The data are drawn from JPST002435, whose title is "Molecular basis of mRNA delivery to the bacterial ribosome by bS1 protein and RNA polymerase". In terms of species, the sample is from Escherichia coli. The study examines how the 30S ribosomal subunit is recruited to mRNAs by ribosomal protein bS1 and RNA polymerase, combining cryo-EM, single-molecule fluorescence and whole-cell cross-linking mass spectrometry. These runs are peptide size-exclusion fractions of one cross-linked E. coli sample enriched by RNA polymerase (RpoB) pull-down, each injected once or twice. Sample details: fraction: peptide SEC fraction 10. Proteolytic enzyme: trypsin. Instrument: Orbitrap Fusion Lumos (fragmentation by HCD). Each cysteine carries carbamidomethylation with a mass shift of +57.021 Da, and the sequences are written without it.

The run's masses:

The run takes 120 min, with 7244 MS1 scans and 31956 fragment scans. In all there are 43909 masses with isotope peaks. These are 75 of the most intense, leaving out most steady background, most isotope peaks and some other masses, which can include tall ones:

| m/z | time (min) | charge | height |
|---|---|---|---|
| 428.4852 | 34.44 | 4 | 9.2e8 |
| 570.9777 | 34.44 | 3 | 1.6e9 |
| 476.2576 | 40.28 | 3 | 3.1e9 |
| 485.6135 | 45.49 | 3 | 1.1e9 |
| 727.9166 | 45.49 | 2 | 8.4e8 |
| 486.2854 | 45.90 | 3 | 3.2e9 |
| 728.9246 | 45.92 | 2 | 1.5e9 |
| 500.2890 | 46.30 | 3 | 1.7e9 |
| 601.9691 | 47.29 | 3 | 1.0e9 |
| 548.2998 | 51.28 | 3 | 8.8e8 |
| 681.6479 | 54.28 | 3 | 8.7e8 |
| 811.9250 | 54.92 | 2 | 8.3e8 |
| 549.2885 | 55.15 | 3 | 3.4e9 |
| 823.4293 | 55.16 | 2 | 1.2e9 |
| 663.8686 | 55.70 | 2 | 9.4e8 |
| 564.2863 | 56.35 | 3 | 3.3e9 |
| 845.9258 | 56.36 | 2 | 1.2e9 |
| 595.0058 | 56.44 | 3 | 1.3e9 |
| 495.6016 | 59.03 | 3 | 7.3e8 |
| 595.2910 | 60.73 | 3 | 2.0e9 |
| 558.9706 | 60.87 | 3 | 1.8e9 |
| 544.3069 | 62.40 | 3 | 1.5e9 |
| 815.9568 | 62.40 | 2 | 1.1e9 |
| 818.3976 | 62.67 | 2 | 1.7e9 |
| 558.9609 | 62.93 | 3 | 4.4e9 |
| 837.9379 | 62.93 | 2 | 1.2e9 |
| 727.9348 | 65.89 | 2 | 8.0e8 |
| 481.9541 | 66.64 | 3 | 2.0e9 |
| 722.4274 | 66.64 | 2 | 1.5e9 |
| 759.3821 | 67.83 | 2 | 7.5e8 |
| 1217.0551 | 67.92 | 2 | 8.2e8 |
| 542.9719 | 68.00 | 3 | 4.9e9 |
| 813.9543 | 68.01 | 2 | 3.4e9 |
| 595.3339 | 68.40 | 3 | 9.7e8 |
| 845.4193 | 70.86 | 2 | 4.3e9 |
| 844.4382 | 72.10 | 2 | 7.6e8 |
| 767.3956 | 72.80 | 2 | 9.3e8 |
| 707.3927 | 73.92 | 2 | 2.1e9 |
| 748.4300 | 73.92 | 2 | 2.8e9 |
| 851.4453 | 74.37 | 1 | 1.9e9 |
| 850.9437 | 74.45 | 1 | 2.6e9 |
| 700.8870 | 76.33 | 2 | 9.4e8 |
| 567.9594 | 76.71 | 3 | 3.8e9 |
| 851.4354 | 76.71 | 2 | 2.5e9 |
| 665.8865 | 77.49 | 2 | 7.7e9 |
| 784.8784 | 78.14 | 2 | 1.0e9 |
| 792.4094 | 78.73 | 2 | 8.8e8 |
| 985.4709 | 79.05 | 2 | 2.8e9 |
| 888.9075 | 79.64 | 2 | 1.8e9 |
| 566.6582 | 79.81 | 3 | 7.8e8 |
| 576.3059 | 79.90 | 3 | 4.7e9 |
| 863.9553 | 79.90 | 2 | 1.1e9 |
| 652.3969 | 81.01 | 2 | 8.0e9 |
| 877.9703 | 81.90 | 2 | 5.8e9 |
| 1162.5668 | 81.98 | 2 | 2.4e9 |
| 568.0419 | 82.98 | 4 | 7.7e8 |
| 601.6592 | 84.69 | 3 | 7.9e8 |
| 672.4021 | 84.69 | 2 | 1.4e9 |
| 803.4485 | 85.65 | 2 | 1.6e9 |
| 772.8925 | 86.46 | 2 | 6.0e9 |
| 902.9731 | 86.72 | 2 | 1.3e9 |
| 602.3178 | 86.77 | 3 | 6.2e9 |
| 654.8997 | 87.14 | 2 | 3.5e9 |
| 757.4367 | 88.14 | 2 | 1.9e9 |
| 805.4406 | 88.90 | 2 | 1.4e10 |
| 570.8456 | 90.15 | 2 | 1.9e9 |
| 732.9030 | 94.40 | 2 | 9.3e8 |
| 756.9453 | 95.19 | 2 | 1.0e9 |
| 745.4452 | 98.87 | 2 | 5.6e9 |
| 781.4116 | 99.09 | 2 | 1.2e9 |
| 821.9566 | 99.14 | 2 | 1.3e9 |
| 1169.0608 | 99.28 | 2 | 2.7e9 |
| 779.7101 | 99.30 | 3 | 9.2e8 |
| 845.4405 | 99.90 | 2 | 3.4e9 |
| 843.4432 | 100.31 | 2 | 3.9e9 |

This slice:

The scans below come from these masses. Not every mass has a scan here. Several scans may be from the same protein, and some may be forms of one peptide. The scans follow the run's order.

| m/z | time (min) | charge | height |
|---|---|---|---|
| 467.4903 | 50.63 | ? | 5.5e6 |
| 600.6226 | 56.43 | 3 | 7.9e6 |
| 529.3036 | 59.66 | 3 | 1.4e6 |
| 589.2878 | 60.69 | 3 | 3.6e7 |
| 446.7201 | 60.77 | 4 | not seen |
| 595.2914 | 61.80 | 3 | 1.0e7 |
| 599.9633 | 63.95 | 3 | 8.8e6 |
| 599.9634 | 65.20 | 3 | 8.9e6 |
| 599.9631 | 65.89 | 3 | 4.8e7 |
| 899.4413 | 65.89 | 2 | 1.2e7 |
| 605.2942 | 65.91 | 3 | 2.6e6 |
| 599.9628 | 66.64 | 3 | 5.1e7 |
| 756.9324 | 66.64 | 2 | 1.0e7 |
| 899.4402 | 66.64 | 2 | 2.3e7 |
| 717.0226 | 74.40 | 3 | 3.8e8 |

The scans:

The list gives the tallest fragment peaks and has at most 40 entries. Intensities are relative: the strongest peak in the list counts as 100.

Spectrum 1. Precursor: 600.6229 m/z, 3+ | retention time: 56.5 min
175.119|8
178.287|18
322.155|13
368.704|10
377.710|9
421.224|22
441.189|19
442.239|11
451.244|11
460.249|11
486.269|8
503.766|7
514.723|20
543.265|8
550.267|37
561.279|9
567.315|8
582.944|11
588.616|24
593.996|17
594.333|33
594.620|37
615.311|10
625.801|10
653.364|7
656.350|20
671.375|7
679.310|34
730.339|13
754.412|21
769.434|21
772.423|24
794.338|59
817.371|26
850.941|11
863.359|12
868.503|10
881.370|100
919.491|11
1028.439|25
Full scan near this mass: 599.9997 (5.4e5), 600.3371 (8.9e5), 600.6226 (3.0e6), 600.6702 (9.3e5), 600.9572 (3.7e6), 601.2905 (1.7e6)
Peaks accounted for: {"881.370": "y7", "794.338": "y6", "594.620": "p-H2O^3+", "550.267": "y4", "679.310": "y5", "817.371": "y7-CH4SO", "1028.439": "y8", "772.423": "b7", "421.224": "y3", "754.412": "b7-H2O", "514.723": "y8^2+", "441.189": "y7^2+", "322.155": "y2", "730.339": "y6-CH4SO", "863.359": "y7-H2O", "451.244": "b8-H2O^2+", "460.249": "b8^2+", "919.491": "b8", "615.311": "y5-CH4SO", "625.801": "b11^2+", "377.710": "b7-H2O^2+", "561.279": "b10^2+", "175.119": "y1", "486.269": "y4-CH4SO", "567.315": "b5-NH3", "653.364": "b6-H2O", "503.766": "b9^2+", "671.375": "b6"}
Top candidate: QKVDLSTFSDEEVM[Oxidation]R (very high, 99%)

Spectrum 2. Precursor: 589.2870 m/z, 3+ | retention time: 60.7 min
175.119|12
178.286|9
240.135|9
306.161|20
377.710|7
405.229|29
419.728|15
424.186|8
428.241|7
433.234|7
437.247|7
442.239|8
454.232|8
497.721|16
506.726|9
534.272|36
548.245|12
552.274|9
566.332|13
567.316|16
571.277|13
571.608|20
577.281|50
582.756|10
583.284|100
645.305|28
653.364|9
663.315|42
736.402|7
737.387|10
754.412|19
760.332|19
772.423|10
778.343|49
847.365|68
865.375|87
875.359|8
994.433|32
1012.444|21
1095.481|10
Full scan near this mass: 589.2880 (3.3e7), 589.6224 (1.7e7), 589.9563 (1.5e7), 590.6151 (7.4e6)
Peaks accounted for: {"583.284": "p-H2O^3+", "865.375": "y7", "847.365": "y7-H2O", "778.343": "y6", "663.315": "y5", "534.272": "y4", "994.433": "y8-H2O", "405.229": "y3", "645.305": "y5-H2O", "1012.444": "y8", "306.161": "y2", "754.412": "b7", "760.332": "y6-H2O", "497.721": "y8-H2O^2+", "567.316": "b5-NH3", "566.332": "b5-H2O", "548.245": "y9^2+", "175.119": "y1", "582.756": "y10-H2O^2+", "1095.481": "y9", "737.387": "b7-NH3", "240.135": "b2-NH3", "552.274": "b10^2+", "653.364": "b6-H2O", "506.726": "y8^2+", "454.232": "b4-NH3", "424.186": "y7-H2O^2+", "442.239": "b8-H2O^2+", "736.402": "b7-H2O", "377.710": "b7^2+"}
Top candidate: QKVDLST[Dehydrated]FSDEEVMR (high, 85%); else QKVDLS[Dehydrated]TFSDEEVMR (very low, 5%)
Positional isomers that this scan does not fully resolve.

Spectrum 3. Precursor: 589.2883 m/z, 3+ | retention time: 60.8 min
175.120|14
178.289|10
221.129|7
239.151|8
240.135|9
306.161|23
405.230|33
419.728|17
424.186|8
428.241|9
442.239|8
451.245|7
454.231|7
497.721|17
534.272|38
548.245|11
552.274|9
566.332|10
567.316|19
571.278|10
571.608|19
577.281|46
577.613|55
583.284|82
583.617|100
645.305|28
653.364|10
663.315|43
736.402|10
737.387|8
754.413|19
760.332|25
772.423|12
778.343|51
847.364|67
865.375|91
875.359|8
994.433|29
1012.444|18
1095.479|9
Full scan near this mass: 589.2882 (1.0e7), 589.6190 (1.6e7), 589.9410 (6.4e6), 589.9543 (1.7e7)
Same precursor as scan 2 and at about the same time. Recurring here: that scan's y3, y4, y5, y6, y7, y8, y9 and y9^2+.
Peaks accounted for: {"583.617": "p-NH3^3+", "865.375": "y7", "583.284": "p-H2O^3+", "847.364": "y7-H2O", "778.343": "y6", "663.315": "y5", "534.272": "y4", "405.230": "y3", "994.433": "y8-H2O", "645.305": "y5-H2O", "760.332": "y6-H2O", "306.161": "y2", "567.316": "b5-NH3", "754.413": "b7", "1012.444": "y8", "497.721": "y8-H2O^2+", "175.120": "y1", "548.245": "y9^2+", "566.332": "b5-H2O", "736.402": "b7-H2O", "653.364": "b6-H2O", "552.274": "b10^2+", "240.135": "b2-NH3", "1095.479": "y9", "442.239": "b8-H2O^2+", "424.186": "y7-H2O^2+", "737.387": "b7-NH3", "239.151": "b2-H2O", "454.231": "b4-NH3", "451.245": "b8^2+"}
Top candidate: QKVDLST[Dehydrated]FSDEEVMR (moderate, 70%); else QKVDLSTFS[Dehydrated]DEEVMR (very low, 10%); else QKVDLS[Dehydrated]TFSDEEVMR (very low, 5%)
Positional isomers that this scan does not fully resolve.

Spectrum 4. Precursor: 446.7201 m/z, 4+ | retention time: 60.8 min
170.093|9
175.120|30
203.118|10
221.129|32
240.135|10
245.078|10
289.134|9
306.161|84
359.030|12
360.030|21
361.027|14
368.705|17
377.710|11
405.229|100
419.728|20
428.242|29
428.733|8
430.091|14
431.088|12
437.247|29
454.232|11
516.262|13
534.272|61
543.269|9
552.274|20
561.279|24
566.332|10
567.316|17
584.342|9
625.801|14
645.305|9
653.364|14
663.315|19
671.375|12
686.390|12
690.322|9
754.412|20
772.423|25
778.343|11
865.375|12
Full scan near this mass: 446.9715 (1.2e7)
Relative to scan 1, the neutral mass is about 16.00 Da lighter. Recurring here: that scan's b6, b7, b10^2+, b11^2+ and y1. Shifted by that mass: scan 1's y2 to 306.161, y3 to 405.229, y4 to 534.272, y5 to 663.315, y6 to 778.343.
Peaks accounted for: {"405.229": "y3", "306.161": "y2", "534.272": "y4", "175.120": "y1", "772.423": "b7", "561.279": "b10^2+", "754.412": "b7-H2O", "552.274": "b10-H2O^2+", "663.315": "y5", "567.316": "b5-NH3", "653.364": "b6-H2O", "625.801": "b11^2+", "516.262": "y4-H2O", "671.375": "b6", "865.375": "y7", "377.710": "b7-H2O^2+", "454.232": "b4-NH3", "778.343": "y6", "203.118": "y3^2+", "245.078": "DE internal", "566.332": "b5-H2O", "240.135": "b2-NH3", "645.305": "y5-H2O", "584.342": "b5", "690.322": "b12^2+", "289.134": "y2-NH3"}
Top candidate: QKVDLSTFSDEEVMR (very high, 99%)

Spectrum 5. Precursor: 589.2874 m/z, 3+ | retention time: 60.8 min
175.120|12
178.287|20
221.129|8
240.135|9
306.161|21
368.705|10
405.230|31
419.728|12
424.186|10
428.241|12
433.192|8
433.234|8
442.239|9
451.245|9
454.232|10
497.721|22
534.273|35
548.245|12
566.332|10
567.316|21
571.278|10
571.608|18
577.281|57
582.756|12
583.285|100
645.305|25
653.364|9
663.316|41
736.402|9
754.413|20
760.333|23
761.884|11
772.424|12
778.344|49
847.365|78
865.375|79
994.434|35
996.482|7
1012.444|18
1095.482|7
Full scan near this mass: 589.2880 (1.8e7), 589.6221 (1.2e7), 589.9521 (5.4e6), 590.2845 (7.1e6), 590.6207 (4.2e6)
Peaks accounted for: nothing assigned
Top candidate: not identified

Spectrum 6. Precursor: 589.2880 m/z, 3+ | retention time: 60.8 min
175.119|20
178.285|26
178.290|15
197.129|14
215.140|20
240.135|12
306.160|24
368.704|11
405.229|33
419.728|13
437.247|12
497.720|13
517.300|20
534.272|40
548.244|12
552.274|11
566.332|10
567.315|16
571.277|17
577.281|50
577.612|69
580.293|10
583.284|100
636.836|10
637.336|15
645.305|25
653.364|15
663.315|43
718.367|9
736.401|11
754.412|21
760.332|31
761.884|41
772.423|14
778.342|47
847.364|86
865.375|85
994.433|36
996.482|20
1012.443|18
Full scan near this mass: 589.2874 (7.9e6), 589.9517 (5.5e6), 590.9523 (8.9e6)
Peaks accounted for: nothing assigned
Top candidate: unknown

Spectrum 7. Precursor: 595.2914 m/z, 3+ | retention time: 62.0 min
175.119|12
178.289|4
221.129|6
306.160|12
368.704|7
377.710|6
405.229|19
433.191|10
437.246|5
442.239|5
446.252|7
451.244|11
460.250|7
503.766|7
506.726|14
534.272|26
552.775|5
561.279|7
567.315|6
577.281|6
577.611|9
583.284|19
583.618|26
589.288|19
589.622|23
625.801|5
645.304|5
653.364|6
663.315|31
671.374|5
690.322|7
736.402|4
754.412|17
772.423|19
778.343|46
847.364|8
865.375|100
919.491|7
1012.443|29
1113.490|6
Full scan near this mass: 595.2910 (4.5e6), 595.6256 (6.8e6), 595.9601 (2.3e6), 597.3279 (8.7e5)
The same neutral mass as scan 4, in a different charge state. Recurring here: scan 4's b12^2+, y1, y2, y3, y4, y5, y6 and y7.
Peaks accounted for: {"865.375": "y7", "778.343": "y6", "663.315": "y5", "1012.443": "y8", "534.272": "y4", "589.622": "p-H2O^3+ isotope", "772.423": "b7", "405.229": "y3", "589.288": "p-H2O^3+", "754.412": "b7-H2O", "506.726": "y8^2+", "306.160": "y2", "175.119": "y1", "451.244": "b8-H2O^2+", "433.191": "y7^2+", "847.364": "y7-H2O", "503.766": "b9^2+", "919.491": "b8", "561.279": "b10^2+", "460.250": "b8^2+", "690.322": "b12^2+", "567.315": "b5-NH3", "1113.490": "y9", "653.364": "b6-H2O", "377.710": "b7-H2O^2+", "625.801": "b11^2+", "645.304": "y5-H2O", "671.374": "b6"}
Top candidate: QKVDLSTFSDEEVMR (very high, 99%)

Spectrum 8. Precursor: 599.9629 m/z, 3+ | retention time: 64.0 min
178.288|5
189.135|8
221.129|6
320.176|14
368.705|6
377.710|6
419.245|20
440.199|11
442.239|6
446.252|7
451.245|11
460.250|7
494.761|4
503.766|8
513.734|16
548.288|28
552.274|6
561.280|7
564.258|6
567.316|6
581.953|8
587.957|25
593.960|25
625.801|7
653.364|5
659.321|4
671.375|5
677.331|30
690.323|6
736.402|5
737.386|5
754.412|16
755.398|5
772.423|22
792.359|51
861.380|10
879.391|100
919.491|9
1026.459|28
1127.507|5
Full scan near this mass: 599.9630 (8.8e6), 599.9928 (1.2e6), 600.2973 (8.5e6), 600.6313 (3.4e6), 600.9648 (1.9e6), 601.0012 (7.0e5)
Compared with scan 7, the neutral mass is about 14.01 Da heavier. Shared peaks include that scan's b6, b7, b8, b8^2+, b9^2+, b10^2+, b11^2+ and b12^2+. Moved by the same mass: that scan's y1 to 189.135, y2 to 320.176, y3 to 419.245, y4 to 548.288, y5 to 677.331.
Peaks accounted for: {"879.391": "y7", "792.359": "y6", "677.331": "y5", "1026.459": "y8", "548.288": "y4", "593.960": "p-H2O^3+", "772.423": "b7", "419.245": "y3", "754.412": "b7-H2O", "513.734": "y8^2+", "320.176": "y2", "451.245": "b8-H2O^2+", "440.199": "y7^2+", "861.380": "y7-H2O", "919.491": "b8", "503.766": "b9^2+", "189.135": "y1", "625.801": "b11^2+", "460.250": "b8^2+", "561.280": "b10^2+", "690.323": "b12^2+", "377.710": "b7-H2O^2+", "567.316": "b5-NH3", "552.274": "b10-H2O^2+", "564.258": "y9^2+", "1127.507": "y9", "653.364": "b6-H2O", "671.375": "b6", "755.398": "b7-NH3", "659.321": "y5-H2O", "494.761": "b9-H2O^2+"}
Top candidate: QKVDLSTFSDEEVMR[Methyl] (high, 90%)

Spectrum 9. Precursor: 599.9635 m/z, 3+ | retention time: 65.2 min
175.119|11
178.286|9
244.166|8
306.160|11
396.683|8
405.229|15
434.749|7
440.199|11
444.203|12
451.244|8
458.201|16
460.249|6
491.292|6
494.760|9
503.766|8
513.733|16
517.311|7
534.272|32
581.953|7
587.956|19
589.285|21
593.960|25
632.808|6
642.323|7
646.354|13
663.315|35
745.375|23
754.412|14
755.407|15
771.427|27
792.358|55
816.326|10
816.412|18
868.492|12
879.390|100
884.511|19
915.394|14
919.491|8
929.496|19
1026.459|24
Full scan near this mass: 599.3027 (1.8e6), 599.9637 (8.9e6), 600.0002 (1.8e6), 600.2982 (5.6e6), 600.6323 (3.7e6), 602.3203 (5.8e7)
Peaks accounted for: nothing assigned
Top candidate: unassigned

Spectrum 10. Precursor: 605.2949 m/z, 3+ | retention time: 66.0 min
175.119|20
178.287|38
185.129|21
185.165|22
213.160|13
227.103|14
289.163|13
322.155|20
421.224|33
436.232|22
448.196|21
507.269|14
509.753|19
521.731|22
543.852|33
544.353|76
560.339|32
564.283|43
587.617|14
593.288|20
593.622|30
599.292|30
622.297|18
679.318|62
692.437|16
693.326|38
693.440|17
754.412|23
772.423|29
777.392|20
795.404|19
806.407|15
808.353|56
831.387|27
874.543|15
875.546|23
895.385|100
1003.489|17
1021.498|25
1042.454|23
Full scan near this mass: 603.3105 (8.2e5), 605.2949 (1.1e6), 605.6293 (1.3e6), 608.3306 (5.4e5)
Against scan 1, this peptide measures about 14.02 Da heavier. The peaks in common include that scan's b7, y1, y2 and y3. Shifted by that mass, divided by the ion's charge: scan 1's y4 to 564.283, y5 to 693.326, y6 to 808.353, y7 to 895.385, y7^2+ to 448.196.
Peaks accounted for: {"895.385": "y7", "808.353": "y6", "564.283": "y4", "693.326": "y5", "421.224": "y3", "599.292": "p-H2O^3+", "772.423": "b7", "831.387": "y7-CH4SO", "754.412": "b7-H2O", "1042.454": "y8", "521.731": "y8^2+", "448.196": "y7^2+", "175.119": "y1", "322.155": "y2"}
Top candidate: QKVDLSTFSDEE[Methyl]VM[Oxidation]R (high, 90%)

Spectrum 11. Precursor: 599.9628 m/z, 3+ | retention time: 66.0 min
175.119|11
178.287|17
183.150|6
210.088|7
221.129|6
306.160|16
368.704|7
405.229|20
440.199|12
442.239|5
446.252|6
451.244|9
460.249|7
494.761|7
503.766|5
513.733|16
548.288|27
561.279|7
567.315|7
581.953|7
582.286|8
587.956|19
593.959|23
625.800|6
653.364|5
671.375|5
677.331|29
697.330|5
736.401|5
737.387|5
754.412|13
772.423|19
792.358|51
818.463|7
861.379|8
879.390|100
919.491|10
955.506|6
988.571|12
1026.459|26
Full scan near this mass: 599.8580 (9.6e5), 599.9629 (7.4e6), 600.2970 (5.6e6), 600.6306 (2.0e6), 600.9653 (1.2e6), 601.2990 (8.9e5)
The same precursor as scan 8, but 2 min later. A modification may sit on another residue here, which would move the fragments between the two sites. Shared peaks include that scan's b11^2+, y4, y5, y6, y7, y7^2+, y8 and y8^2+.
Peaks accounted for: {"879.390": "y7", "792.358": "y6", "677.331": "y5", "548.288": "y4", "1026.459": "y8", "593.959": "p-H2O^3+", "405.229": "y3", "772.423": "b7", "306.160": "y2", "513.733": "y8^2+", "754.412": "b7-H2O", "440.199": "y7^2+", "175.119": "y1", "919.491": "b8", "451.244": "b8-H2O^2+", "861.379": "y7-H2O", "494.761": "b9-H2O^2+", "460.249": "b8^2+", "561.279": "b10^2+", "567.315": "b5-NH3", "625.800": "b11^2+", "503.766": "b9^2+", "697.330": "b12^2+", "653.364": "b6-H2O", "671.375": "b6"}
Top candidate: QKVDLSTFSDEE[Methyl]VMR (high, 90%)

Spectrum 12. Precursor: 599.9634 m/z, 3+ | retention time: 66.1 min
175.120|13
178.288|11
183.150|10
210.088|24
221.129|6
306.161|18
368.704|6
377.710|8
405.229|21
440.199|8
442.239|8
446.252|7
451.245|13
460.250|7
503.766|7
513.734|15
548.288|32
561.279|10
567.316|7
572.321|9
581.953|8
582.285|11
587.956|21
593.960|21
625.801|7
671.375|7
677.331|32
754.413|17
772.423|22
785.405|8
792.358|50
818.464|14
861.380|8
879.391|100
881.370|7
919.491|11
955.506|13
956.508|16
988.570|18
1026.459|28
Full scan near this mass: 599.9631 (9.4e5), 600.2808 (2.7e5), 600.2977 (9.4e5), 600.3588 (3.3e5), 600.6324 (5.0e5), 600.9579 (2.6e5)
The same precursor as scan 8, but 2 min later. A modification may sit on another residue here, which would move the fragments between the two sites. Shared peaks include scan 8's b11^2+, y4, y5, y6, y7, y7^2+, y8 and y8^2+.
Peaks accounted for: {"879.391": "y7", "792.358": "y6", "677.331": "y5", "548.288": "y4", "1026.459": "y8", "772.423": "b7", "593.960": "p-H2O^3+", "405.229": "y3", "306.161": "y2", "754.413": "b7-H2O", "513.734": "y8^2+", "451.245": "b8-H2O^2+", "175.120": "y1", "919.491": "b8", "561.279": "b10^2+", "440.199": "y7^2+", "861.380": "y7-H2O", "377.710": "b7-H2O^2+", "625.801": "b11^2+", "567.316": "b5-NH3", "671.375": "b6", "503.766": "b9^2+", "460.250": "b8^2+"}
Top candidate: QKVDLSTFSDEE[Methyl]VMR (high, 90%)

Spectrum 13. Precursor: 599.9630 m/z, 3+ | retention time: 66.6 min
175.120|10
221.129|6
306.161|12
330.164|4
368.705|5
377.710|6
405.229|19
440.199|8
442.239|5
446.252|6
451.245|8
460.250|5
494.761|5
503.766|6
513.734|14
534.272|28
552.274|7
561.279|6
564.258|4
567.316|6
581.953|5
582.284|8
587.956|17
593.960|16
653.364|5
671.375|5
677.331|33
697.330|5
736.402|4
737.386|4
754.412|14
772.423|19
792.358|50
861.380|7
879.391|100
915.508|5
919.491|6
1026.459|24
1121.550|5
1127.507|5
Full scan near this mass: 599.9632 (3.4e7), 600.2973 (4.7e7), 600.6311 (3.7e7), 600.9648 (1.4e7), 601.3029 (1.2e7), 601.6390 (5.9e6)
Same precursor as scan 8, but 3 min later. A modification may sit on another residue here, which would move the fragments between the two sites. The peaks in common include that scan's y5, y6, y7, y7^2+, y8, y8^2+, y9 and y9^2+.
Peaks accounted for: {"879.391": "y7", "792.358": "y6", "677.331": "y5", "534.272": "y4", "1026.459": "y8", "772.423": "b7", "405.229": "y3", "593.960": "p-H2O^3+", "754.412": "b7-H2O", "513.734": "y8^2+", "306.161": "y2", "175.120": "y1", "440.199": "y7^2+", "451.245": "b8-H2O^2+", "552.274": "b10-H2O^2+", "861.380": "y7-H2O", "919.491": "b8", "377.710": "b7-H2O^2+", "503.766": "b9^2+", "561.279": "b10^2+", "567.316": "b5-NH3", "494.761": "b9-H2O^2+", "1127.507": "y9", "671.375": "b6", "460.250": "b8^2+", "1121.550": "b10", "653.364": "b6-H2O", "697.330": "b12^2+", "564.258": "y9^2+", "330.164": "y5-H2O^2+"}
Top candidate: QKVDLSTFSDE[Methyl]EVMR (high, 90%)

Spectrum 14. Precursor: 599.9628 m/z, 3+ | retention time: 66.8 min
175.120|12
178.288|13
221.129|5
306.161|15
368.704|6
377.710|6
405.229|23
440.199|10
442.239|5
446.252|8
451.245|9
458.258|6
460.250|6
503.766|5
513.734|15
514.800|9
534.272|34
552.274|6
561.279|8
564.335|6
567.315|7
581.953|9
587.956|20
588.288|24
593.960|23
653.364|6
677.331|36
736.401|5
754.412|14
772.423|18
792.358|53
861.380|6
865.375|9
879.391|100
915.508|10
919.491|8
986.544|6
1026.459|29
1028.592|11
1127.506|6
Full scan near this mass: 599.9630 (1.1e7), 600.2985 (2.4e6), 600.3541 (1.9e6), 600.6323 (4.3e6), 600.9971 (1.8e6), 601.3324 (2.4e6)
Same precursor as scan 11. A modification may sit on another residue here, which would move the fragments between the two sites. Recurring here: that scan's y2, y3, y5, y6, y7, y7^2+, y8 and y8^2+.
Peaks accounted for: {"879.391": "y7", "792.358": "y6", "677.331": "y5", "534.272": "y4", "1026.459": "y8", "405.229": "y3", "593.960": "p-H2O^3+", "772.423": "b7", "513.734": "y8^2+", "306.161": "y2", "754.412": "b7-H2O", "175.120": "y1", "440.199": "y7^2+", "451.245": "b8-H2O^2+", "919.491": "b8", "561.279": "b10^2+", "567.315": "b5-NH3", "460.250": "b8^2+", "861.380": "y7-H2O", "377.710": "b7-H2O^2+", "552.274": "b10-H2O^2+", "653.364": "b6-H2O", "1127.506": "y9", "503.766": "b9^2+"}
Top candidate: QKVDLSTFSDE[Methyl]EVMR (high, 90%)

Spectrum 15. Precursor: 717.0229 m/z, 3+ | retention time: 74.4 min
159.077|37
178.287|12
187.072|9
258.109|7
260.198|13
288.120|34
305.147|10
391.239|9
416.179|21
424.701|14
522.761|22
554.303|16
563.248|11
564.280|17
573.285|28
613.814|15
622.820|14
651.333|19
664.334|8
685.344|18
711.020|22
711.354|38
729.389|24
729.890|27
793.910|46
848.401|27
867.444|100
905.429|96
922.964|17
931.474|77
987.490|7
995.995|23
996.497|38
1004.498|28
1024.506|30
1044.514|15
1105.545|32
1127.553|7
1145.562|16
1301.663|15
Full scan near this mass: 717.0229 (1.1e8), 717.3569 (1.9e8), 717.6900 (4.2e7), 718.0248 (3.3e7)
Peaks accounted for: {"867.444": "y14^2+", "905.429": "y7", "931.474": "y15^2+", "793.910": "y13^2+", "711.354": "p-NH3^3+", "996.497": "y16^2+ isotope", "159.077": "b2", "288.120": "b3", "1105.545": "y9", "1024.506": "y17^2+", "573.285": "b10^2+", "1004.498": "y8", "729.890": "y12^2+ isotope", "729.389": "y12^2+", "995.995": "y16^2+", "711.020": "p-H2O^3+", "522.761": "b9^2+", "416.179": "b4", "651.333": "b12^2+", "685.344": "y5", "922.964": "y15-NH3^2+", "564.280": "b10-H2O^2+", "554.303": "y4", "1145.562": "b10", "1301.663": "b12", "1044.514": "b9", "613.814": "b11-H2O^2+", "622.820": "b11^2+", "424.701": "b7^2+", "260.198": "y2", "563.248": "b5", "391.239": "y3", "187.072": "GE internal", "664.334": "y16^3+", "1127.553": "b10-H2O", "987.490": "y16-NH3^2+", "258.109": "EQ internal"}
Top candidate: TGEQFERPVTVGYMYMLK (very high, 99%)

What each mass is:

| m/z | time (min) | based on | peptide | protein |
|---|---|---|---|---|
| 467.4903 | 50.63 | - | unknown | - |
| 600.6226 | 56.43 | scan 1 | QKVDLSTFSDEEVM[Oxidation]R | rpoB |
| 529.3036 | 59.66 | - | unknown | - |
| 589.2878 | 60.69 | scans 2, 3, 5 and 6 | QKVDLST[Dehydrated]FSDEEVMR (site uncertain) | rpoB |
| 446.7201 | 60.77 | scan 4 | QKVDLSTFSDEEVMR | rpoB |
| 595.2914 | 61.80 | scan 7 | QKVDLSTFSDEEVMR | rpoB |
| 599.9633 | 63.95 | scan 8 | QKVDLSTFSDEEVMR[Methyl] | rpoB |
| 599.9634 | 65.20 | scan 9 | unknown | - |
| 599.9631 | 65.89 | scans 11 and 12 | QKVDLSTFSDEE[Methyl]VMR | rpoB |
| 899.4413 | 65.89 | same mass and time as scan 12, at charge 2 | QKVDLSTFSDEE[Methyl]VMR | rpoB |
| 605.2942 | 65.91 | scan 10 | QKVDLSTFSDEE[Methyl]VM[Oxidation]R | rpoB |
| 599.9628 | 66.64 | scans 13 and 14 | QKVDLSTFSDE[Methyl]EVMR | rpoB |
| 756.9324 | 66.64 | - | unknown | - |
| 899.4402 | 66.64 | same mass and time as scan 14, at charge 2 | QKVDLSTFSDE[Methyl]EVMR | rpoB |
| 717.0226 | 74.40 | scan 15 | TGEQFERPVTVGYMYMLK | rpoB |

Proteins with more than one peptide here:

- Scans 1, 2, 3, 4, 7, 8, 10, 11, 12, 13, 14 and 15: 2 peptides of DNA-directed RNA polymerase subunit beta (rpoB, P0A8V4). These scans cover residues 1157-1171 and 1217-1234 of its 1342 residues.